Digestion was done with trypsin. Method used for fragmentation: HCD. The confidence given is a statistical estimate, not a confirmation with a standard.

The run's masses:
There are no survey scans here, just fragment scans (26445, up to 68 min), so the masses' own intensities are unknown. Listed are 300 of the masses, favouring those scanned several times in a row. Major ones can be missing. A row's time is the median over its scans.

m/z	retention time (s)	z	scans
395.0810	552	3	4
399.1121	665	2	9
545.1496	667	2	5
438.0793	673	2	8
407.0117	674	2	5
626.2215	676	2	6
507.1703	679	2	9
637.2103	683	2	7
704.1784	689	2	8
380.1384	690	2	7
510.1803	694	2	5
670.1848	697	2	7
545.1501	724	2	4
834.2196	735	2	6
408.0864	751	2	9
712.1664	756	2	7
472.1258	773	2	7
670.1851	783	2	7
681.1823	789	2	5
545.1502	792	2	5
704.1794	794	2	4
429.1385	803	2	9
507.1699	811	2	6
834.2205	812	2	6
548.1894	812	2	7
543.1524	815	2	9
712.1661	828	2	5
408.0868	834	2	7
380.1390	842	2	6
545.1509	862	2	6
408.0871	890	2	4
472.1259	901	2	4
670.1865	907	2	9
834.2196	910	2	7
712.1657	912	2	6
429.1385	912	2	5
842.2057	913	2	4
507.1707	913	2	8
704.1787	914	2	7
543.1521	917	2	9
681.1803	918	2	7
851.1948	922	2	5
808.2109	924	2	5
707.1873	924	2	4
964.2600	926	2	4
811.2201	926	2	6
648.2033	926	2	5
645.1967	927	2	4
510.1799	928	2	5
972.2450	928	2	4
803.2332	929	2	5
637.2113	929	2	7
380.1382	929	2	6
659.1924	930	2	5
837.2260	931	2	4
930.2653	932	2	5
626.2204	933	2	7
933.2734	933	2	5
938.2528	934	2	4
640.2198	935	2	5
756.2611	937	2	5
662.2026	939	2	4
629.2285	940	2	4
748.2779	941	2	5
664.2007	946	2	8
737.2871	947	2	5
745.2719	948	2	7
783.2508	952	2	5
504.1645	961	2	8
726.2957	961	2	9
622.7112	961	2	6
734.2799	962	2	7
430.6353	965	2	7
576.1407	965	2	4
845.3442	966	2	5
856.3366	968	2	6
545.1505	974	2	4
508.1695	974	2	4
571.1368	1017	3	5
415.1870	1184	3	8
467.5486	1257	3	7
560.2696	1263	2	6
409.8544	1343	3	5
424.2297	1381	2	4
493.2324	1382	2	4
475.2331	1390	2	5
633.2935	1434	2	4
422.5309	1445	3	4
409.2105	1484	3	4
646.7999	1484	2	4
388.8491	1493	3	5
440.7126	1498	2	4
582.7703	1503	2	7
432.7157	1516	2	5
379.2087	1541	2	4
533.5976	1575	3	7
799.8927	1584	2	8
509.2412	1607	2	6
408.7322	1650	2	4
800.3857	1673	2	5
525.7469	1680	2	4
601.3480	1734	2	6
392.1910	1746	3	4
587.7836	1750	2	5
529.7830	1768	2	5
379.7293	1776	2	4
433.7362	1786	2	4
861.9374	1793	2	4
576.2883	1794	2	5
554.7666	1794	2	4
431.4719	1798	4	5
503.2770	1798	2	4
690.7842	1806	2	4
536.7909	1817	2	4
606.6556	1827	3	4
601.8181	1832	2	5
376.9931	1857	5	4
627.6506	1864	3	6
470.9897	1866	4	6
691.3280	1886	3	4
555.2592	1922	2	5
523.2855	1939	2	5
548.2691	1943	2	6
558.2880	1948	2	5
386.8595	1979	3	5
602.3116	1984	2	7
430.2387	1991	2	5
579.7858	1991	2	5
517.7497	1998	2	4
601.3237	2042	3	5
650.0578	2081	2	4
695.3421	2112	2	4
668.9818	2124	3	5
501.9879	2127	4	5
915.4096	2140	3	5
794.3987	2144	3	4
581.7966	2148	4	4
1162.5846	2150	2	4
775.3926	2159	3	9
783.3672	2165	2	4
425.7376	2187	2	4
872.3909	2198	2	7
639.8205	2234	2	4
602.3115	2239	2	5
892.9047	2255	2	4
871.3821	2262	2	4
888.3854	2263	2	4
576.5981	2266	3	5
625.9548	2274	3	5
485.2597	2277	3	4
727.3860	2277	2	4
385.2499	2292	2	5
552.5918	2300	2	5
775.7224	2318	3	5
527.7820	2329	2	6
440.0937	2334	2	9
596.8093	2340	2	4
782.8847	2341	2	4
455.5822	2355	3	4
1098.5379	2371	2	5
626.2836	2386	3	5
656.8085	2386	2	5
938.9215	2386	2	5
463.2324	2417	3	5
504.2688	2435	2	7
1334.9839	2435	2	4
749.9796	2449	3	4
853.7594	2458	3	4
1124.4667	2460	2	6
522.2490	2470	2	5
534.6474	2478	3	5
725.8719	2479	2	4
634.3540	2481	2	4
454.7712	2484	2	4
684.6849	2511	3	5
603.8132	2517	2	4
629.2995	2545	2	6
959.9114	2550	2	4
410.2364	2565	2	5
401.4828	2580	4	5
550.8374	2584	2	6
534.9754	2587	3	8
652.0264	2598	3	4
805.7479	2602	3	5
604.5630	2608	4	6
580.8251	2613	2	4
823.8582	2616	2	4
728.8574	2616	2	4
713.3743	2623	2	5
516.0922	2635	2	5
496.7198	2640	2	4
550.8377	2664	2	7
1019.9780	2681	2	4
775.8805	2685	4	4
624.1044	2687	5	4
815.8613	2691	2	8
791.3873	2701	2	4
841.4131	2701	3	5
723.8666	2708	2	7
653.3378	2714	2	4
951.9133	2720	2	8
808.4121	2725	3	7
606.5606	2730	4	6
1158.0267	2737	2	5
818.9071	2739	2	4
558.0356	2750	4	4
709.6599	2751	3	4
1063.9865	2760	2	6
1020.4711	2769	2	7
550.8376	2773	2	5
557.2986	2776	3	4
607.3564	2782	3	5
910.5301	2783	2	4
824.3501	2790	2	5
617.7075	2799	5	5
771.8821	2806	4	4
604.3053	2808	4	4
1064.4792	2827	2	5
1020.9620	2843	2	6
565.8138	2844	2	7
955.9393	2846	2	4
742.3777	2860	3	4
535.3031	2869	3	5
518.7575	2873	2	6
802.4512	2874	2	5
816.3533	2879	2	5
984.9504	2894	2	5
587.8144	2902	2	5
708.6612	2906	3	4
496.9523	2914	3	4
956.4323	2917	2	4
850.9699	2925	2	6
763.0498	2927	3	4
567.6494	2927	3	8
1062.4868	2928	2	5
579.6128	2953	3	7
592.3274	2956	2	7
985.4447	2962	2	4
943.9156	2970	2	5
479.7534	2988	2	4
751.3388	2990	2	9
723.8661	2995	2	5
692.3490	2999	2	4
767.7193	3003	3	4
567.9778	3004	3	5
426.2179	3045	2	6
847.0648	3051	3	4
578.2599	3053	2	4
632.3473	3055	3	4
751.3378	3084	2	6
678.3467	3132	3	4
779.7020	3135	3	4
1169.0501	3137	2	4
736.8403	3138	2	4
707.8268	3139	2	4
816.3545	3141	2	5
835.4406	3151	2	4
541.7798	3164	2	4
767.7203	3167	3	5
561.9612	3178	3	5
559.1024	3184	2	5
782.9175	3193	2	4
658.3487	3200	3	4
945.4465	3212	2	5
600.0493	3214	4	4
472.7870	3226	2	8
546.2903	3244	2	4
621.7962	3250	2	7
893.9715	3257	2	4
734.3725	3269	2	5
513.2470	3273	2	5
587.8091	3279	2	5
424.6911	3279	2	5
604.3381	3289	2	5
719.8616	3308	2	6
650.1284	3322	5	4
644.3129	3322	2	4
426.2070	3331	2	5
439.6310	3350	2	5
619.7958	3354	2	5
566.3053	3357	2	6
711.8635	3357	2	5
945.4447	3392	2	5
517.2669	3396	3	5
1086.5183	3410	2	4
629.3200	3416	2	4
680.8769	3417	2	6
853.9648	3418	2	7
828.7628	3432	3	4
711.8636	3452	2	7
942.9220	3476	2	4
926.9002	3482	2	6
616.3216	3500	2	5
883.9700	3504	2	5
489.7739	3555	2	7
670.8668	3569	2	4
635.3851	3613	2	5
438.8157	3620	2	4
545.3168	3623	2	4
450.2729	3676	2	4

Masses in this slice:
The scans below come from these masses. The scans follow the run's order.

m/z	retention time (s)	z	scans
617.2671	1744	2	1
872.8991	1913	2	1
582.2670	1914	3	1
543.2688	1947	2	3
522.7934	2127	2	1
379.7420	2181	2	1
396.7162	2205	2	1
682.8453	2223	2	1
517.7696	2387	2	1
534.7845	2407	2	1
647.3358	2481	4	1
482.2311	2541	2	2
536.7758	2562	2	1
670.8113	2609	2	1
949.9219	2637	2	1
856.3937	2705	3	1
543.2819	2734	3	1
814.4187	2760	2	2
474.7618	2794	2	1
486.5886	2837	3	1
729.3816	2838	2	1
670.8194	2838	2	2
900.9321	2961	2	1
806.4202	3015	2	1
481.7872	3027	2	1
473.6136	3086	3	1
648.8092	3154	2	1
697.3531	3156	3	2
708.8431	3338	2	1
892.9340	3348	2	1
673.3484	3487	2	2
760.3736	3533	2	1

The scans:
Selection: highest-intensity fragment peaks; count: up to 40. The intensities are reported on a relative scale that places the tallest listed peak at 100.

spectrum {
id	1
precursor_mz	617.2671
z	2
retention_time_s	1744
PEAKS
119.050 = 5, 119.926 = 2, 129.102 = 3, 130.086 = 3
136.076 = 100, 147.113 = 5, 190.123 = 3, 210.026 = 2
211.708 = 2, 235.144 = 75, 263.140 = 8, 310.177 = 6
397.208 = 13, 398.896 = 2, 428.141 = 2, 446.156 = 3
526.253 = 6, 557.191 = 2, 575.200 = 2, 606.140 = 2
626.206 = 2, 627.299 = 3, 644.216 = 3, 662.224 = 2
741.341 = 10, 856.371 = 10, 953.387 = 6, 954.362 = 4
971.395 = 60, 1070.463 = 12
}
Fragment assignments:
147.11	y1+
310.18	y2+
397.21	y3+
526.25	y4+
627.30	y5+
741.34	y6+
856.37	y7+
971.40	y8+
1070.46	y9+
263.14	b2+
129.10	y1-H2O+
130.09	y1-NH3+
953.39	y8-H2O+
954.36	y8-NH3+
235.14	a2+
446.16	DDNT internal
136.08	imm(Y)
ID: YVDDNTESYK
Assignment confidence: almost certain

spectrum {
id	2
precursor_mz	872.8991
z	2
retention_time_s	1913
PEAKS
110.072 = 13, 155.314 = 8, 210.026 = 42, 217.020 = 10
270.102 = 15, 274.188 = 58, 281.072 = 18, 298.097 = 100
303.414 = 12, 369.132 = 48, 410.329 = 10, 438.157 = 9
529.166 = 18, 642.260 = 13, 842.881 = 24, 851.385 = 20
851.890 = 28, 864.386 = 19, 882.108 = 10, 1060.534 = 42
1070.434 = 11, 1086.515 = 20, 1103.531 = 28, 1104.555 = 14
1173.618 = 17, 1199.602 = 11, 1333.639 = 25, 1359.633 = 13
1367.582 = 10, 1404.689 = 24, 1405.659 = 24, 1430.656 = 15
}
Fragment assignments:
274.19	y2+
1103.53	y10+
298.10	b2+
369.13	b3+
529.17	b4+
642.26	b5+
1086.52	y10-NH3+
1199.60	y11-NH3+
1359.63	y12-NH3+
1430.66	y13-NH3+
270.10	a2+
864.39	precursor-NH3++
110.07	imm(H)
ID: C(cam)HAC(cam)IGGTN(deam)VREDVR
Assignment confidence: more likely than not

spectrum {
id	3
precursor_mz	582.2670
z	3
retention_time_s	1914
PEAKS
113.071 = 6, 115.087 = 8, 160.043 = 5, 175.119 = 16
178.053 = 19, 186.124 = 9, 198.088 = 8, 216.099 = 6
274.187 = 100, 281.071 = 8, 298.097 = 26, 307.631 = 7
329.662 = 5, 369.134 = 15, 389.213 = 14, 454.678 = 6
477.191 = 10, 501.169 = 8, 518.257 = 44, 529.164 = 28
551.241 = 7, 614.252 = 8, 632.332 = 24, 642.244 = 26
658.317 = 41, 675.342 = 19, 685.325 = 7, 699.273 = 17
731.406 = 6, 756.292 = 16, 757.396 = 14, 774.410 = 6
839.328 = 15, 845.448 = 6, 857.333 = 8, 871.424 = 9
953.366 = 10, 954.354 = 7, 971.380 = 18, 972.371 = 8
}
Fragment assignments:
175.12	y1+
274.19	y2+
389.21	y3+
518.26	y4+
675.34	y5+
774.41	y6+
298.10	b2+
369.13	b3+
529.16	b4+
642.24	b5+
699.27	b6+
756.29	b7+
857.33	b8+
971.38	b9+
658.32	y5-NH3+
329.66	y5-NH3++
871.42	y7-NH3+
839.33	b8-H2O+
953.37	b9-H2O+
954.35	b9-NH3+
477.19	b9-H2O++
501.17	a4+
614.25	a5+
198.09	TN-H2O internal
216.10	TN internal
ID: C(cam)HAC(cam)IGGTNVR(cit)EDVR
Assignment confidence: highly likely

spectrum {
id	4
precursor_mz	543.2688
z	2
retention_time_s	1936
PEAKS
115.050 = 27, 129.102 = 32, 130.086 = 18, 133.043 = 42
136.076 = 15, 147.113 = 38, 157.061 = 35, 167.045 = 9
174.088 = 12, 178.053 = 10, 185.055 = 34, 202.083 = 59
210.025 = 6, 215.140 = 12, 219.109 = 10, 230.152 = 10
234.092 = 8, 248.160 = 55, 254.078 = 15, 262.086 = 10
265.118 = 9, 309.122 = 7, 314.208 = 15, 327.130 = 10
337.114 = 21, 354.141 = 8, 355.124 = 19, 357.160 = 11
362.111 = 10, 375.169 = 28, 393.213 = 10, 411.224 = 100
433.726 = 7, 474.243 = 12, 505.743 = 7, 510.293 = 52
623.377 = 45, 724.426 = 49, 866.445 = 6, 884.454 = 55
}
Fragment assignments:
147.11	y1+
248.16	y2+
411.22	y3+
510.29	y4+
623.38	y5+
724.43	y6+
884.45	y7+
202.08	b2+
362.11	b3+
129.10	y1-H2O+
130.09	y1-NH3+
230.15	y2-H2O+
393.21	y3-H2O+
866.45	y7-H2O+
433.73	y7-H2O++
185.06	b2-NH3+
174.09	a2+
215.14	TL internal
234.09	C(cam)T-CO internal
262.09	C(cam)T internal
265.12	YT internal
314.21	TLV internal
357.16	C(cam)TL-H2O internal
375.17	C(cam)TL internal
133.04	imm(C(cam))
136.08	imm(Y)
ID: SNC(cam)TLVYTK
Assignment confidence: almost certain

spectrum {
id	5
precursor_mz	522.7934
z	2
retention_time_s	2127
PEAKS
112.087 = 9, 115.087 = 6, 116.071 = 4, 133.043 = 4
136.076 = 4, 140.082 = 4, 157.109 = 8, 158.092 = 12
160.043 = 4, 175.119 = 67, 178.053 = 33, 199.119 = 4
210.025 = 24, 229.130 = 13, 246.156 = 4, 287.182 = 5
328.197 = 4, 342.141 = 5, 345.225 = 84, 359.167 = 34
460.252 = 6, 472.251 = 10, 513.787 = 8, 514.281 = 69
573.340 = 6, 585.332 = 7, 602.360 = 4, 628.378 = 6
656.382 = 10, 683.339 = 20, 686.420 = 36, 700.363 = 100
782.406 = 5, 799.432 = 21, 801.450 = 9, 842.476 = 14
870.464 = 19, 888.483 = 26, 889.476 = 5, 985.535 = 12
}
Fragment assignments:
175.12	y1+
246.16	y2+
345.23	y3+
460.25	y4+
573.34	y5+
686.42	y6+
801.45	y7+
888.48	y8+
359.17	b3+
472.25	b4+
585.33	b5+
700.36	b6+
799.43	b7+
870.46	b8+
157.11	y1-H2O+
158.09	y1-NH3+
229.13	y2-NH3+
328.20	y3-NH3+
342.14	b3-NH3+
683.34	b6-NH3+
782.41	b7-NH3+
842.48	a8+
513.79	precursor-H2O++
514.28	precursor-NH3++
112.09	imm(R-NH3)
ID: RSDLLDVAR
Assignment confidence: almost certain

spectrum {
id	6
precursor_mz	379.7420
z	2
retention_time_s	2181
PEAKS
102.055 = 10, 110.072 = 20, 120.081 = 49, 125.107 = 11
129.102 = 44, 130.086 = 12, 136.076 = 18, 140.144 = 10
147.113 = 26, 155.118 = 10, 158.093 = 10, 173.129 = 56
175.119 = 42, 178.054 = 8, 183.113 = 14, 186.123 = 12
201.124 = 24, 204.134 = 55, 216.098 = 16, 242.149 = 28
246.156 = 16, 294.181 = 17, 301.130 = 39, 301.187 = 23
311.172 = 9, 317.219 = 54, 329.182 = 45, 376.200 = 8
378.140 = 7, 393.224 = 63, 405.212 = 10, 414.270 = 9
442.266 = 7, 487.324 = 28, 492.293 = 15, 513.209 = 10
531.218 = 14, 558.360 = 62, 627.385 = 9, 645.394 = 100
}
Fragment assignments:
147.11	y1+
204.13	y2+
317.22	y3+
487.32	y5+
558.36	y6+
645.39	y7+
201.12	b2+
329.18	b4+
442.27	b5+
129.10	y1-H2O+
130.09	y1-NH3+
186.12	y2-H2O+
627.39	y7-H2O+
183.11	b2-H2O+
311.17	b4-H2O+
173.13	a2+
301.19	a4+
414.27	a5+
216.10	SAG internal
242.15	AGL internal
ID: LSAGLIGK
Assignment confidence: almost certain

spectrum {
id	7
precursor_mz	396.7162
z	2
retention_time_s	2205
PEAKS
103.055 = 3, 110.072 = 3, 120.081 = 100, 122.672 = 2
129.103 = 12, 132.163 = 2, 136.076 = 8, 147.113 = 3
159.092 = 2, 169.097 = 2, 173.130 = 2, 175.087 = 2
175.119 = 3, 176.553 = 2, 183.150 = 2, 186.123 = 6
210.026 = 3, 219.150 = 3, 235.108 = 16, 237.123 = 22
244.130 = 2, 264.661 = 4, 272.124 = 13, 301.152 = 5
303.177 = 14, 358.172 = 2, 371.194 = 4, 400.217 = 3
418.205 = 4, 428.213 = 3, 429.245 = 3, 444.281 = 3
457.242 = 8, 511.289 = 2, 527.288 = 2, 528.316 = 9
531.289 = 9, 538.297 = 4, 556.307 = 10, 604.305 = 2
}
Fragment assignments:
237.12	y2+
186.12	b2+
301.15	b3+
358.17	b4+
457.24	b5+
556.31	b6+
169.10	b2-NH3+
538.30	b6-H2O+
429.25	a5+
528.32	a6+
244.13	KD internal
272.12	DGV internal
371.19	DGVV internal
400.22	KDGV internal
120.08	imm(F)
ID: GKDGVVFA
Assignment confidence: highly likely

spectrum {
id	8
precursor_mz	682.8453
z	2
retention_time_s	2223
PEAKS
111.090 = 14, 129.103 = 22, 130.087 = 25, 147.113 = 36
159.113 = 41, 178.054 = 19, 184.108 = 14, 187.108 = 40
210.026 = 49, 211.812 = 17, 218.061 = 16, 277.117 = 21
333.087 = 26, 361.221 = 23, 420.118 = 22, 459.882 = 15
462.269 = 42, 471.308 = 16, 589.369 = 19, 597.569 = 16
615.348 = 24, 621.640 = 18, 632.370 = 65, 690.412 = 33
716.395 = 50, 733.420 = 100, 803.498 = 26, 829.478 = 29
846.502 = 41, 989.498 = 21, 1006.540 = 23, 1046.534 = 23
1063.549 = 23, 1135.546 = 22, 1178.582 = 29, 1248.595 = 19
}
Fragment assignments:
147.11	y1+
361.22	y3+
462.27	y4+
632.37	y6+
733.42	y7+
846.50	y8+
1006.54	y9+
1063.55	y10+
1178.58	y11+
187.11	b2+
129.10	y1-H2O+
130.09	y1-NH3+
615.35	y6-NH3+
716.40	y7-NH3+
829.48	y8-NH3+
989.50	y9-NH3+
1046.53	y10-NH3+
1248.60	y12-NH3+
159.11	a2+
218.06	GC(cam) internal
333.09	DGC(cam) internal
420.12	SDGC(cam) internal
ID: VSDGC(cam)ITGLTGR(cit)K
Assignment confidence: highly likely

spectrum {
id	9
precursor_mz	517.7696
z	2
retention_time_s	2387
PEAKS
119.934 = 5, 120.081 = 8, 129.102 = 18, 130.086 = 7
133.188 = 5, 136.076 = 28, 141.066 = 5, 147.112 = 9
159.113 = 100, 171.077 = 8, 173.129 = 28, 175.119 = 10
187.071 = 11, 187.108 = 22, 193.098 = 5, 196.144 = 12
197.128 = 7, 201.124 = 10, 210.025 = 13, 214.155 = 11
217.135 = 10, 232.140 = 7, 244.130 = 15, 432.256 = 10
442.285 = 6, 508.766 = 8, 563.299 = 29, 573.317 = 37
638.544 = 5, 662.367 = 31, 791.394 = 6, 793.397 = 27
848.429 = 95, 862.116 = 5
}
Fragment assignments:
175.12	y1+
232.14	y2+
432.26	y4+
563.30	y5+
662.37	y6+
791.39	y7+
848.43	y8+
187.11	b2+
244.13	b3+
159.11	a2+
508.77	precursor-H2O++
173.13	SI-CO internal
187.07	GE internal
201.12	SI internal
ID: SVGEVMSIGR
Assignment confidence: highly likely

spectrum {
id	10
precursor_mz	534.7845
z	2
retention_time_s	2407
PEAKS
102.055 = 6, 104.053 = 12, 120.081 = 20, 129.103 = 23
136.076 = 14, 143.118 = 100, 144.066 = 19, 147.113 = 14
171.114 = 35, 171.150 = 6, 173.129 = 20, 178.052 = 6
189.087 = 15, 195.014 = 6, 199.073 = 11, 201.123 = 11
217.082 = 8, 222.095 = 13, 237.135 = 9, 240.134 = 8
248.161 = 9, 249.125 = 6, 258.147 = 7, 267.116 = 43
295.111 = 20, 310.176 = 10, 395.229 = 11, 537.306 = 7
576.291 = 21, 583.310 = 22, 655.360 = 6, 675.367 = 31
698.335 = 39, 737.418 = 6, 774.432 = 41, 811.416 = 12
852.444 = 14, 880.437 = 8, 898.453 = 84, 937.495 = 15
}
Fragment assignments:
147.11	y1+
248.16	y2+
395.23	y3+
583.31	y5+
698.34	y6+
811.42	y7+
898.45	y8+
171.11	b2+
258.15	b3+
129.10	y1-H2O+
880.44	y8-H2O+
240.13	b3-H2O+
143.12	a2+
173.13	SL-CO internal
189.09	ST internal
201.12	SL internal
249.13	TF internal
120.08	imm(F)
ID: AVSLDSTFTK
Assignment confidence: almost certain
Apparently also in the isolation window: MYVVC(cam)GAIR (2+, m/z 534.77): b2+ 295.11, y5+ 576.29, y6+ 675.37, y7+ 774.43, y8+ 937.50

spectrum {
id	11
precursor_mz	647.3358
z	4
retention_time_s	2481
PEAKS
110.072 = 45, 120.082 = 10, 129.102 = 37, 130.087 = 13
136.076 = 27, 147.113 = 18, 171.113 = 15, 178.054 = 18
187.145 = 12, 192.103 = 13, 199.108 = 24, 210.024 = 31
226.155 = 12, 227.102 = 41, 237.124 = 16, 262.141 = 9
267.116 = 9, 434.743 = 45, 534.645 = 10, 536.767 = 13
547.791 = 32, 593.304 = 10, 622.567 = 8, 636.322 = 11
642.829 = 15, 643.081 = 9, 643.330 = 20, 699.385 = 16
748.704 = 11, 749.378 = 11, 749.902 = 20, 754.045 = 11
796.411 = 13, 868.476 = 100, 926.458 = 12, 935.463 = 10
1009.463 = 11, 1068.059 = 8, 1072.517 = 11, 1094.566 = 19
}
Fragment assignments:
147.11	y1+
262.14	y2+
935.46	y8+
1072.52	y9+
536.77	y9++
593.30	y10++
642.83	y11++
699.39	y12++
749.90	y13++
754.05	y19+++
199.11	b2+
129.10	y1-H2O+
130.09	y1-NH3+
749.38	b13-NH3++
171.11	a2+
643.08	precursor-NH3++++
110.07	imm(H)
120.08	imm(F)
643.33	precursor-NH3++++ iso1
ID: TPKDFFTNHTLVLHVARSEMDK
Assignment confidence: highly likely

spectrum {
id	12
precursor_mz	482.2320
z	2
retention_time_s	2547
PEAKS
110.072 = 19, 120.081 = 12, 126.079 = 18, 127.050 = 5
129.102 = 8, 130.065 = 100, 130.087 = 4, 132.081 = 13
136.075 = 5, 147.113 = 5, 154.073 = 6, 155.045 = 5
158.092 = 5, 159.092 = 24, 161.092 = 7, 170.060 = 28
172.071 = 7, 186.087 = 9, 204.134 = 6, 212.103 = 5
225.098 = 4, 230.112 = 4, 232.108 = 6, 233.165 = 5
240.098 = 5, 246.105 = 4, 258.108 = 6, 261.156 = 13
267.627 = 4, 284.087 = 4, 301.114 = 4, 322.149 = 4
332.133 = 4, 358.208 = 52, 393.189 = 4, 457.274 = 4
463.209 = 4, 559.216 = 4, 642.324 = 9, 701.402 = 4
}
Fragment assignments: -
ID: unidentified

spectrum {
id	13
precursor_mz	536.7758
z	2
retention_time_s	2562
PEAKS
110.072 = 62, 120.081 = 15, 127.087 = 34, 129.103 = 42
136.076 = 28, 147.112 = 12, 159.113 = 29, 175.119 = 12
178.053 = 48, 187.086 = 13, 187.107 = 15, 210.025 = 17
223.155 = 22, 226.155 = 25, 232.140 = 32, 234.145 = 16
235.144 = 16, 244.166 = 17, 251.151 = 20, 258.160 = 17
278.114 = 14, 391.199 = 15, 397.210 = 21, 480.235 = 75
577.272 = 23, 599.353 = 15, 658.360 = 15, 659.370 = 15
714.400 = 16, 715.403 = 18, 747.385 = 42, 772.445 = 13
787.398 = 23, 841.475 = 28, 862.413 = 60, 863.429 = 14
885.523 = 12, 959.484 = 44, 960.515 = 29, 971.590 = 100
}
Fragment assignments:
175.12	y1+
577.27	y4+
747.39	y6+
862.41	y7+
480.24	y8++
ID: IPDGLC(cam)ELR
Assignment confidence: highly likely

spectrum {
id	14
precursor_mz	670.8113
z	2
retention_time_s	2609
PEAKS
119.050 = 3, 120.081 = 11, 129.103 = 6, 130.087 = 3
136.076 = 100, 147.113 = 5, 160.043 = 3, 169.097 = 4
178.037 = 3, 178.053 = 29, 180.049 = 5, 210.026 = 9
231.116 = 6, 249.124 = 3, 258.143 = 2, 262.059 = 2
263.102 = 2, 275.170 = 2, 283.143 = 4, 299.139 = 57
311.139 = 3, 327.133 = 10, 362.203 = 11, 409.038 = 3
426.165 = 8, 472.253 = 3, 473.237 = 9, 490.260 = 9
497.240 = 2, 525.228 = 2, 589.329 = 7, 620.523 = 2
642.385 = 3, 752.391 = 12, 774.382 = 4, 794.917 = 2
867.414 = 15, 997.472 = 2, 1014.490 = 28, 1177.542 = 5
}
Fragment assignments:
147.11	y1+
275.17	y2+
362.20	y3+
490.26	y4+
589.33	y5+
752.39	y6+
867.41	y7+
1014.49	y8+
1177.54	y9+
327.13	b2+
129.10	y1-H2O+
130.09	y1-NH3+
258.14	y2-NH3+
472.25	y4-H2O+
473.24	y4-NH3+
299.14	a2+
263.10	FD internal
283.14	YF-CO internal
311.14	YF internal
426.17	YFD internal
120.08	imm(F)
136.08	imm(Y)
ID: YYFDYVQSQK
Assignment confidence: almost certain

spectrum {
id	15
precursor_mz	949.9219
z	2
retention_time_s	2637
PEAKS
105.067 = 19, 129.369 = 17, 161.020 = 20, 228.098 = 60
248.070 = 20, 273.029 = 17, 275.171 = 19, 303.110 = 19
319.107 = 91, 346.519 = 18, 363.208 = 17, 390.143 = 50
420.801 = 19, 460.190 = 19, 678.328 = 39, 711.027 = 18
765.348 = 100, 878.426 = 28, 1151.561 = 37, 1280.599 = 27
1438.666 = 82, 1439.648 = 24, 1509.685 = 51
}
Fragment assignments: -
ID: none found

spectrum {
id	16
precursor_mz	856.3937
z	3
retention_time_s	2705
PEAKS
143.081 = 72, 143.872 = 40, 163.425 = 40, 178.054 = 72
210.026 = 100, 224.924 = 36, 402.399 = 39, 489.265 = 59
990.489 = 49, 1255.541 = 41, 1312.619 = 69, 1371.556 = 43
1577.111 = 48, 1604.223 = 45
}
Fragment assignments:
489.27	y4+
990.49	y8+
143.08	b2+
ID: AALDFC(cam)AAYDRGQ(deam)HPQEFVNEK
Assignment confidence: less likely
Close rivals: AALDFC(cam)AAYDRGQHPQEFVNEK selected as M+1 [less likely]

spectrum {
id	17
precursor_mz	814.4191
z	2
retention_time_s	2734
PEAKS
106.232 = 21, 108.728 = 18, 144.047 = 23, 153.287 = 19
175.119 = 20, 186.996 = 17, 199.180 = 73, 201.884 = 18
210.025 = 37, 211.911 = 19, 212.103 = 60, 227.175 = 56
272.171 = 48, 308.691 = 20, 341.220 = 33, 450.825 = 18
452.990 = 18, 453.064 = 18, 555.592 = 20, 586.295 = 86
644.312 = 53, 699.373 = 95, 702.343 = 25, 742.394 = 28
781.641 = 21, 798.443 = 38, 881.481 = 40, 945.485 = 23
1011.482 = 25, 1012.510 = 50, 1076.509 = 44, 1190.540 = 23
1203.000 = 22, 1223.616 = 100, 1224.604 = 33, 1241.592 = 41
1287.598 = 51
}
Fragment assignments:
175.12	y1+
272.17	y2+
586.30	y5+
699.37	y6+
798.44	y7+
945.49	y8+
1076.51	y9+
1287.60	y11+
644.31	y11++
227.18	b2+
341.22	b3+
881.48	y8-CH4SO+
1223.62	y11-CH4SO+
199.18	a2+
212.10	NP internal
ID: LINPNMM(ox)VLGQEPR
Assignment confidence: highly likely

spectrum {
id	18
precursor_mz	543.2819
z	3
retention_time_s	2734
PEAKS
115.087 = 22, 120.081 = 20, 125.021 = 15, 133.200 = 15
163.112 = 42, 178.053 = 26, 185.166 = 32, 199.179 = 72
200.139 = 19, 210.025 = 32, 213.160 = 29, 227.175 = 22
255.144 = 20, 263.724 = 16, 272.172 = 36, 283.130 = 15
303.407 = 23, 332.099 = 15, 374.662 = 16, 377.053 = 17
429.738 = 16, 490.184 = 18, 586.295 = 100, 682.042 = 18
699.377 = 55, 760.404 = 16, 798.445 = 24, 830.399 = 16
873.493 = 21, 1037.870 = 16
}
Fragment assignments:
272.17	y2+
586.30	y5+
699.38	y6+
798.45	y7+
227.18	b2+
830.40	b7+
255.14	y2-NH3+
199.18	a2+
185.17	VL-CO internal
213.16	VL internal
ID: LINPNMM(ox)VLGQEPR
Assignment confidence: about even
Close rivals: LINPNM(ox)MVLGQEPR [about even]

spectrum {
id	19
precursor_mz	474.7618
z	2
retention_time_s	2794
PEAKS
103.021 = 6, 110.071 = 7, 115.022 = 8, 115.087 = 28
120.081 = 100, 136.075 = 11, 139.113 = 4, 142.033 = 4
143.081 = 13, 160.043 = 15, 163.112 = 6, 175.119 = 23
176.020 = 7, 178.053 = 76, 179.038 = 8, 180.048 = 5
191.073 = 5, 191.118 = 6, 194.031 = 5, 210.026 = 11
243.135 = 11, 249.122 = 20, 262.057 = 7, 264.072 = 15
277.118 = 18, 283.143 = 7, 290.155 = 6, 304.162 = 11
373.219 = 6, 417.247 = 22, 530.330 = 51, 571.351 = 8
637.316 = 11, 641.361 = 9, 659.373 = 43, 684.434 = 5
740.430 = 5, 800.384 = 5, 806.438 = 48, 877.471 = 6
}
Fragment assignments:
175.12	y1+
304.16	y2+
417.25	y3+
530.33	y4+
659.37	y5+
806.44	y6+
877.47	y7+
143.08	b2+
290.16	b3+
641.36	y5-H2O+
115.09	a2+
243.14	EL internal
249.12	FE-CO internal
277.12	FE internal
120.08	imm(F)
ID: AAFELLER
Assignment confidence: almost certain

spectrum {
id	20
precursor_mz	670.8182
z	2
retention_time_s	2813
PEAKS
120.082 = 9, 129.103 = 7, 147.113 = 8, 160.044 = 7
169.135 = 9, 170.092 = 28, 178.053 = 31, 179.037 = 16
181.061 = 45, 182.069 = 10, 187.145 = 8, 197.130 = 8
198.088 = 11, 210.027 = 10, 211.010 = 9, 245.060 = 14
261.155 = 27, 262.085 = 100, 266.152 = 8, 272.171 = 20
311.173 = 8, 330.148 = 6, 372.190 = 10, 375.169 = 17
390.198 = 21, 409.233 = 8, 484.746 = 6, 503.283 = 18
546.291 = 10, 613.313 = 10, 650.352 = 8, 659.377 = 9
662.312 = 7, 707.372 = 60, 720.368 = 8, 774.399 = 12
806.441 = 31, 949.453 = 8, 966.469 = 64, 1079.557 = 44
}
Fragment assignments:
147.11	y1+
261.16	y3+
390.20	y4+
503.28	y5+
650.35	y6+
707.37	y7+
806.44	y8+
966.47	y9+
1079.56	y10+
262.09	b2+
375.17	b3+
129.10	y1-H2O+
372.19	y4-H2O+
949.45	y9-NH3+
198.09	b2-CH4SO+
245.06	b2-NH3+
311.17	b3-CH4SO+
662.31	precursor-NH3++
120.08	imm(F)
ID: NM(ox)IC(cam)VGFLEGGK
Assignment confidence: almost certain

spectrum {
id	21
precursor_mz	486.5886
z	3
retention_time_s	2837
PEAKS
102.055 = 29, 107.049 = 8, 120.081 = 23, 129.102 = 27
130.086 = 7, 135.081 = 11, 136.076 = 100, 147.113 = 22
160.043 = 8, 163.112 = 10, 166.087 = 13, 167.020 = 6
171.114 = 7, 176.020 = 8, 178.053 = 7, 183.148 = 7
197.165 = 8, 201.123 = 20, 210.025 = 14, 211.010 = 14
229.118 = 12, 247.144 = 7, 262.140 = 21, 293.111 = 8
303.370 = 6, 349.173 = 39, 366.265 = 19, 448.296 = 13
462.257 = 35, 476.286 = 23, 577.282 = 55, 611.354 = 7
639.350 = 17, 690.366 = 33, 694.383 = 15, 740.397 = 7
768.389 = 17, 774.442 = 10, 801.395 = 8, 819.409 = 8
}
Fragment assignments:
147.11	y1+
262.14	y2+
349.17	y3+
462.26	y4+
577.28	y5+
690.37	y6+
819.41	y7+
476.29	b4+
639.35	b5+
768.39	b6+
129.10	y1-H2O+
130.09	y1-NH3+
166.09	y3-H2O++
801.40	y7-H2O+
611.35	a5+
740.40	a6+
201.12	IS internal
229.12	LD internal
293.11	YE internal
102.06	imm(E)
120.08	imm(F)
136.08	imm(Y)
ID: KISFYELDLSDK
Assignment confidence: almost certain

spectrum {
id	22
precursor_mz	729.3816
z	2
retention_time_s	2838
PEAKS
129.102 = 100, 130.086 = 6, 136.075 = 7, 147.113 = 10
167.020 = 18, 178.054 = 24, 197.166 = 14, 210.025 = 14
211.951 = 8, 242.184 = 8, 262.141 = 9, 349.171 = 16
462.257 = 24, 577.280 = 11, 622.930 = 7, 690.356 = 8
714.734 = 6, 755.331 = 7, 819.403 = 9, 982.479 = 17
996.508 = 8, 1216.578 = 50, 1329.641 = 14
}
The same neutral mass as scan 21, in a different charge state and at about the same time. Shared peaks include scan 21's y1+, y2+, y3+, y4+, y5+, y6+ and y7+.
Fragment assignments:
147.11	y1+
262.14	y2+
349.17	y3+
462.26	y4+
577.28	y5+
690.36	y6+
819.40	y7+
982.48	y8+
1216.58	y10+
1329.64	y11+
242.18	b2+
996.51	b8+
129.10	y1-H2O+
130.09	y1-NH3+
136.08	imm(Y)
ID: KISFYELDLSDK
Assignment confidence: almost certain

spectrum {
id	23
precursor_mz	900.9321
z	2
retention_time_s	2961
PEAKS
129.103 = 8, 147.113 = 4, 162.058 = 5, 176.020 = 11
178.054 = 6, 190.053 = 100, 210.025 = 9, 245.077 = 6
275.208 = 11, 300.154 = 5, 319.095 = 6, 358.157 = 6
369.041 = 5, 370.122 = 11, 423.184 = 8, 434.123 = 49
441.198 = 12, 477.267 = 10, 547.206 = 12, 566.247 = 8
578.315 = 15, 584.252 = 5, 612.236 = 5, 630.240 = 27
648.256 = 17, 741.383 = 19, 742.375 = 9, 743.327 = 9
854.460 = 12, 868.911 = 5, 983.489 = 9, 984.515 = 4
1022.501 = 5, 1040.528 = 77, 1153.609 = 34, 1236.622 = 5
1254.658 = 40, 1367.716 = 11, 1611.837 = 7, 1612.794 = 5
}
Fragment assignments:
147.11	y1+
275.21	y2+
477.27	y4+
578.32	y5+
741.38	y6+
854.46	y7+
1040.53	y9+
1153.61	y10+
1254.66	y11+
190.05	b1+
319.10	b2+
434.12	b3+
547.21	b4+
648.26	b5+
129.10	y1-H2O+
370.12	b3-CH4SO+
584.25	b5-CH4SO+
630.24	b5-H2O+
743.33	b6-H2O+
162.06	a1+
245.08	ED internal
300.15	IGE internal
ID: (ac)-M(ox)EDLTIGEIYTSDKK
Assignment confidence: almost certain

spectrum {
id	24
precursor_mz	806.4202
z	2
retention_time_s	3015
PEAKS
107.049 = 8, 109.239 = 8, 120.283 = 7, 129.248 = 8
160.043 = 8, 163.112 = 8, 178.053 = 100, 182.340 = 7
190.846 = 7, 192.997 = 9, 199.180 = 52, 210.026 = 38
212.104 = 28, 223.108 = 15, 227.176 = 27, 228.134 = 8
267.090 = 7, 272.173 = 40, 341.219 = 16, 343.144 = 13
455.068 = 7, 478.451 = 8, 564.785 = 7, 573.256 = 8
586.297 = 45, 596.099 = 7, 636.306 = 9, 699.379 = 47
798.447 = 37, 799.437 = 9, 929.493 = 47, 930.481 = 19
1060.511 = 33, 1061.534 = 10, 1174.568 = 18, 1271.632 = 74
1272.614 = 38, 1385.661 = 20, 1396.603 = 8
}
Against scan 17, the neutral mass is about 16.00 Da lighter. The peaks in common include scan 17's b2+, b3+, y2+, y5+, y6+ and y7+. Moved by the same mass, divided by the ion's charge: scan 17's y8+ to 929.49, y9+ to 1060.51, y11++ to 636.31.
Fragment assignments:
272.17	y2+
586.30	y5+
699.38	y6+
798.45	y7+
929.49	y8+
1060.51	y9+
1174.57	y10+
1271.63	y11+
636.31	y11++
1385.66	y12+
227.18	b2+
341.22	b3+
199.18	a2+
212.10	NP internal
228.13	IN internal
343.14	PNM internal
573.26	PNMMV internal
ID: LINPNMMVLGQEPR
Assignment confidence: almost certain

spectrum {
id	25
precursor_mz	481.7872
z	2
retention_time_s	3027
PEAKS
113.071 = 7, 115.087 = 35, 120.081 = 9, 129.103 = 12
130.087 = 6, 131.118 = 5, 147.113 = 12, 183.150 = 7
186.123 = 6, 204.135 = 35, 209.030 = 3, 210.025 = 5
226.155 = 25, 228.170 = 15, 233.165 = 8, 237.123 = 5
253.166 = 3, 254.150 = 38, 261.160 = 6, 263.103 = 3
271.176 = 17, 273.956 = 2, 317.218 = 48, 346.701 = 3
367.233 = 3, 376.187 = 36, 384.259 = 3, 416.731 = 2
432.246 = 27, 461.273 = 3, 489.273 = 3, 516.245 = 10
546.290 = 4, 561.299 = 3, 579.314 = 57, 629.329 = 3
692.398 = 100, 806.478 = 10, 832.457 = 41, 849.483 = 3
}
Fragment assignments:
147.11	y1+
204.14	y2+
317.22	y3+
432.25	y4+
579.31	y5+
692.40	y6+
346.70	y6++
849.48	y7+
271.18	b2+
384.26	b3+
129.10	y1-H2O+
130.09	y1-NH3+
186.12	y2-H2O+
561.30	y5-H2O+
832.46	y7-NH3+
416.73	y7-NH3++
253.17	b2-H2O+
254.15	b2-NH3+
367.23	b3-NH3+
629.33	b5-NH3+
233.17	IF-CO internal
261.16	IF internal
263.10	FD internal
376.19	IFD internal
489.27	IFDL internal
120.08	imm(F)
ID: IR(cit)IFDLGK
Assignment confidence: highly likely

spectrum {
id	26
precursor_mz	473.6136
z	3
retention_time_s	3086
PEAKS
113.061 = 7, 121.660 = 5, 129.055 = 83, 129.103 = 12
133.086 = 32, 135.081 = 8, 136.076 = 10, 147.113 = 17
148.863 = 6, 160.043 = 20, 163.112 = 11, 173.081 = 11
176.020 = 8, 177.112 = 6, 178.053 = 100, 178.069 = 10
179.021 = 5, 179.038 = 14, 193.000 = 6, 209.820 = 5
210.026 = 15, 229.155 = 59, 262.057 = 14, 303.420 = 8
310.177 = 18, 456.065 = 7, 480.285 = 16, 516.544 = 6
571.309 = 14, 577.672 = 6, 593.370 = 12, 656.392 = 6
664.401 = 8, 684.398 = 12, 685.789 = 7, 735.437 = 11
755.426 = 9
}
Fragment assignments:
147.11	y1+
310.18	y2+
480.29	y4+
593.37	y5+
664.40	y6+
735.44	y7+
571.31	b5+
684.40	b6+
755.43	b7+
129.10	y1-H2O+
136.08	imm(Y)
ID: KIVDDLAALGLYK
Assignment confidence: almost certain

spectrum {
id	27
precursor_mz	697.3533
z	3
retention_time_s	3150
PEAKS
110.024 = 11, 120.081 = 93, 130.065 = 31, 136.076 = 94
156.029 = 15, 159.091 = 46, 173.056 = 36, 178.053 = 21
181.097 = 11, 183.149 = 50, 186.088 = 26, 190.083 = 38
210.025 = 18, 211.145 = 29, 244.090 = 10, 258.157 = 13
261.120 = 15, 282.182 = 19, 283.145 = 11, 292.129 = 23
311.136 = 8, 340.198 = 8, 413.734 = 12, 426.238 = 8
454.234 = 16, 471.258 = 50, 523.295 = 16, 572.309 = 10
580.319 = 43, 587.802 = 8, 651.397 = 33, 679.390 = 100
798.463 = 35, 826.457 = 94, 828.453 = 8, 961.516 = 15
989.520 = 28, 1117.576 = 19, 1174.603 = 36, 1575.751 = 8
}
Fragment assignments:
190.08	y2+
261.12	y3+
471.26	y5+
572.31	y6+
258.16	b2+
523.30	b5+
580.32	b6+
679.39	b7+
340.20	b7++
826.46	b8+
413.73	b8++
989.52	b9+
1117.58	b10+
1174.60	b11+
587.80	b11++
173.06	y2-NH3+
244.09	y3-NH3+
454.23	y5-NH3+
651.40	a7+
798.46	a8+
183.15	PI-CO internal
186.09	QG internal
211.15	PI internal
282.18	PIA internal
292.13	YQ internal
120.08	imm(F)
136.08	imm(Y)
159.09	imm(W)
ID: RTPPAGVFYQGWSATPIANG
Assignment confidence: almost certain

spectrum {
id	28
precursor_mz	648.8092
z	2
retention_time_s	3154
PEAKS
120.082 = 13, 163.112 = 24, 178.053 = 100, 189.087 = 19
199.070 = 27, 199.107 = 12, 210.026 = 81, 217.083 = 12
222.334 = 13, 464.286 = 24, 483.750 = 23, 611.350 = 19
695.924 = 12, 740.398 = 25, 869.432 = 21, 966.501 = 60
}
Fragment assignments:
464.29	y4+
611.35	y5+
740.40	y6+
869.43	y7+
966.50	y8+
483.75	y8++
217.08	b2+
199.07	b2-H2O+
189.09	a2+
120.08	imm(F)
ID: DTNPEEFGFLK
Assignment confidence: almost certain

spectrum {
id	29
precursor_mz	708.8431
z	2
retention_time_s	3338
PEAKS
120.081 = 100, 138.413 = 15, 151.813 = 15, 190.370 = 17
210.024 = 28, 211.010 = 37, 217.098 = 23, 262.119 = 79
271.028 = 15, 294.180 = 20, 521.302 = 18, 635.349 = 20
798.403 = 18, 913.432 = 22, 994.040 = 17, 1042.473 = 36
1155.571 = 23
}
Fragment assignments:
294.18	y2+
521.30	y4+
635.35	y5+
798.40	y6+
913.43	y7+
1042.47	y8+
1155.57	y9+
262.12	b2+
120.08	imm(F)
ID: FNIEDYNNIFK
Assignment confidence: almost certain

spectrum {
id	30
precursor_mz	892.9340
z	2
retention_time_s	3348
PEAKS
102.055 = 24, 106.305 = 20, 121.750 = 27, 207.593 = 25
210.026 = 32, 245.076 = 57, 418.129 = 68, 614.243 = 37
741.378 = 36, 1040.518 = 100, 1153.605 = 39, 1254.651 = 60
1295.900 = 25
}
Compared with scan 23, the neutral mass is about 16.00 Da lighter. Recurring here: scan 23's y6+, y9+, y10+ and y11+. Shifted by that mass: that scan's b3+ to 418.13.
Fragment assignments:
741.38	y6+
1040.52	y9+
1153.61	y10+
1254.65	y11+
418.13	b3+
614.24	b5-H2O+
245.08	ED internal
102.06	imm(E)
ID: (ac)-MEDLTIGEIYTSDKK
Assignment confidence: highly likely

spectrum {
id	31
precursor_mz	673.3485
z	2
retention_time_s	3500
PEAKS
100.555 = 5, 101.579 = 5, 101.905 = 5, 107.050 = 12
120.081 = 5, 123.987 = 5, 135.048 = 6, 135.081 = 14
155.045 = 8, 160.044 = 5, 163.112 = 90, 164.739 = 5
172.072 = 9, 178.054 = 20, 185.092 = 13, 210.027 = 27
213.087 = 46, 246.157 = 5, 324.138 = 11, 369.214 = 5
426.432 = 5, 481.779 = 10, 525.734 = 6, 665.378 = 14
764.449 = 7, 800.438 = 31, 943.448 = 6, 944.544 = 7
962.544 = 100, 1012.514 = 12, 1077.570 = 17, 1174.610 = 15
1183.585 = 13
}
Fragment assignments: -
ID: unassigned

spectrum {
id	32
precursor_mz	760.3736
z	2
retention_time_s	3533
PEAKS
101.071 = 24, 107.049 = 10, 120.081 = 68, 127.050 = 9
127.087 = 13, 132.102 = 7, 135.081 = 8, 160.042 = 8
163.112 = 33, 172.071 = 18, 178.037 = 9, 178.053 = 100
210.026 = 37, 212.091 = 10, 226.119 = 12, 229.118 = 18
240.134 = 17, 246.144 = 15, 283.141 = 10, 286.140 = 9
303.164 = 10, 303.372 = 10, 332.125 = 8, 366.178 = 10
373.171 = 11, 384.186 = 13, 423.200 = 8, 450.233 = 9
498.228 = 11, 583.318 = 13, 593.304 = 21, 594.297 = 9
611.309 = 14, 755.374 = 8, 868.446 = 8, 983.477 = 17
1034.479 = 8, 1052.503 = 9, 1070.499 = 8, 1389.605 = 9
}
Fragment assignments:
132.10	y1+
246.14	y2+
303.16	y3+
450.23	y4+
283.14	b3+
384.19	b4+
498.23	b6+
611.31	b7+
755.37	b9+
868.45	b10+
983.48	b11+
1070.50	b12+
229.12	y2-NH3+
286.14	y3-NH3+
366.18	b4-H2O+
423.20	b5-H2O+
593.30	b7-H2O+
594.30	b7-NH3+
1052.50	b12-H2O+
127.09	a2+
583.32	a7+
172.07	GN internal
226.12	PQ internal
373.17	SGLD internal
101.07	imm(Q)
120.08	imm(F)
ID: GPQTGGISGLDSFGNL
Assignment confidence: almost certain

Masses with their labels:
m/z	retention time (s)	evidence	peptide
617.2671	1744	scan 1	YVDDNTESYK
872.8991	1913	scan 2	C(cam)HAC(cam)IGGTN(deam)VREDVR (uncertain)
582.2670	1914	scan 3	C(cam)HAC(cam)IGGTNVR(cit)EDVR
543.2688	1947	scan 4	SNC(cam)TLVYTK
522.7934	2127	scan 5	RSDLLDVAR
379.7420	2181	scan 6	LSAGLIGK
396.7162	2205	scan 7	GKDGVVFA
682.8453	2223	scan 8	VSDGC(cam)ITGLTGR(cit)K
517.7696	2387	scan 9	SVGEVMSIGR
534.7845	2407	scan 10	AVSLDSTFTK
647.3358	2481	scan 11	TPKDFFTNHTLVLHVARSEMDK
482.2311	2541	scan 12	unlabelled
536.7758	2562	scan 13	IPDGLC(cam)ELR
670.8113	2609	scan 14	YYFDYVQSQK
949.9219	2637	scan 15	unlabelled
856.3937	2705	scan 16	AALDFC(cam)AAYDRGQ(deam)HPQEFVNEK (only a guess)
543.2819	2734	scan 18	LINPNMM(ox)VLGQEPR (site uncertain)
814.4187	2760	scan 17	LINPNMM(ox)VLGQEPR
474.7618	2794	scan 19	AAFELLER
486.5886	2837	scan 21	KISFYELDLSDK
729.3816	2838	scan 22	KISFYELDLSDK
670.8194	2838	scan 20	NM(ox)IC(cam)VGFLEGGK
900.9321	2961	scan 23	(ac)-M(ox)EDLTIGEIYTSDKK
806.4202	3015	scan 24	LINPNMMVLGQEPR
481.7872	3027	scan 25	IR(cit)IFDLGK
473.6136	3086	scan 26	KIVDDLAALGLYK
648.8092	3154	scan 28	DTNPEEFGFLK
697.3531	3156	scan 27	RTPPAGVFYQGWSATPIANG
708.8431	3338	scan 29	FNIEDYNNIFK
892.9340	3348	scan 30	(ac)-MEDLTIGEIYTSDKK
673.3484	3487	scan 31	unlabelled
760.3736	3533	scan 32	GPQTGGISGLDSFGNL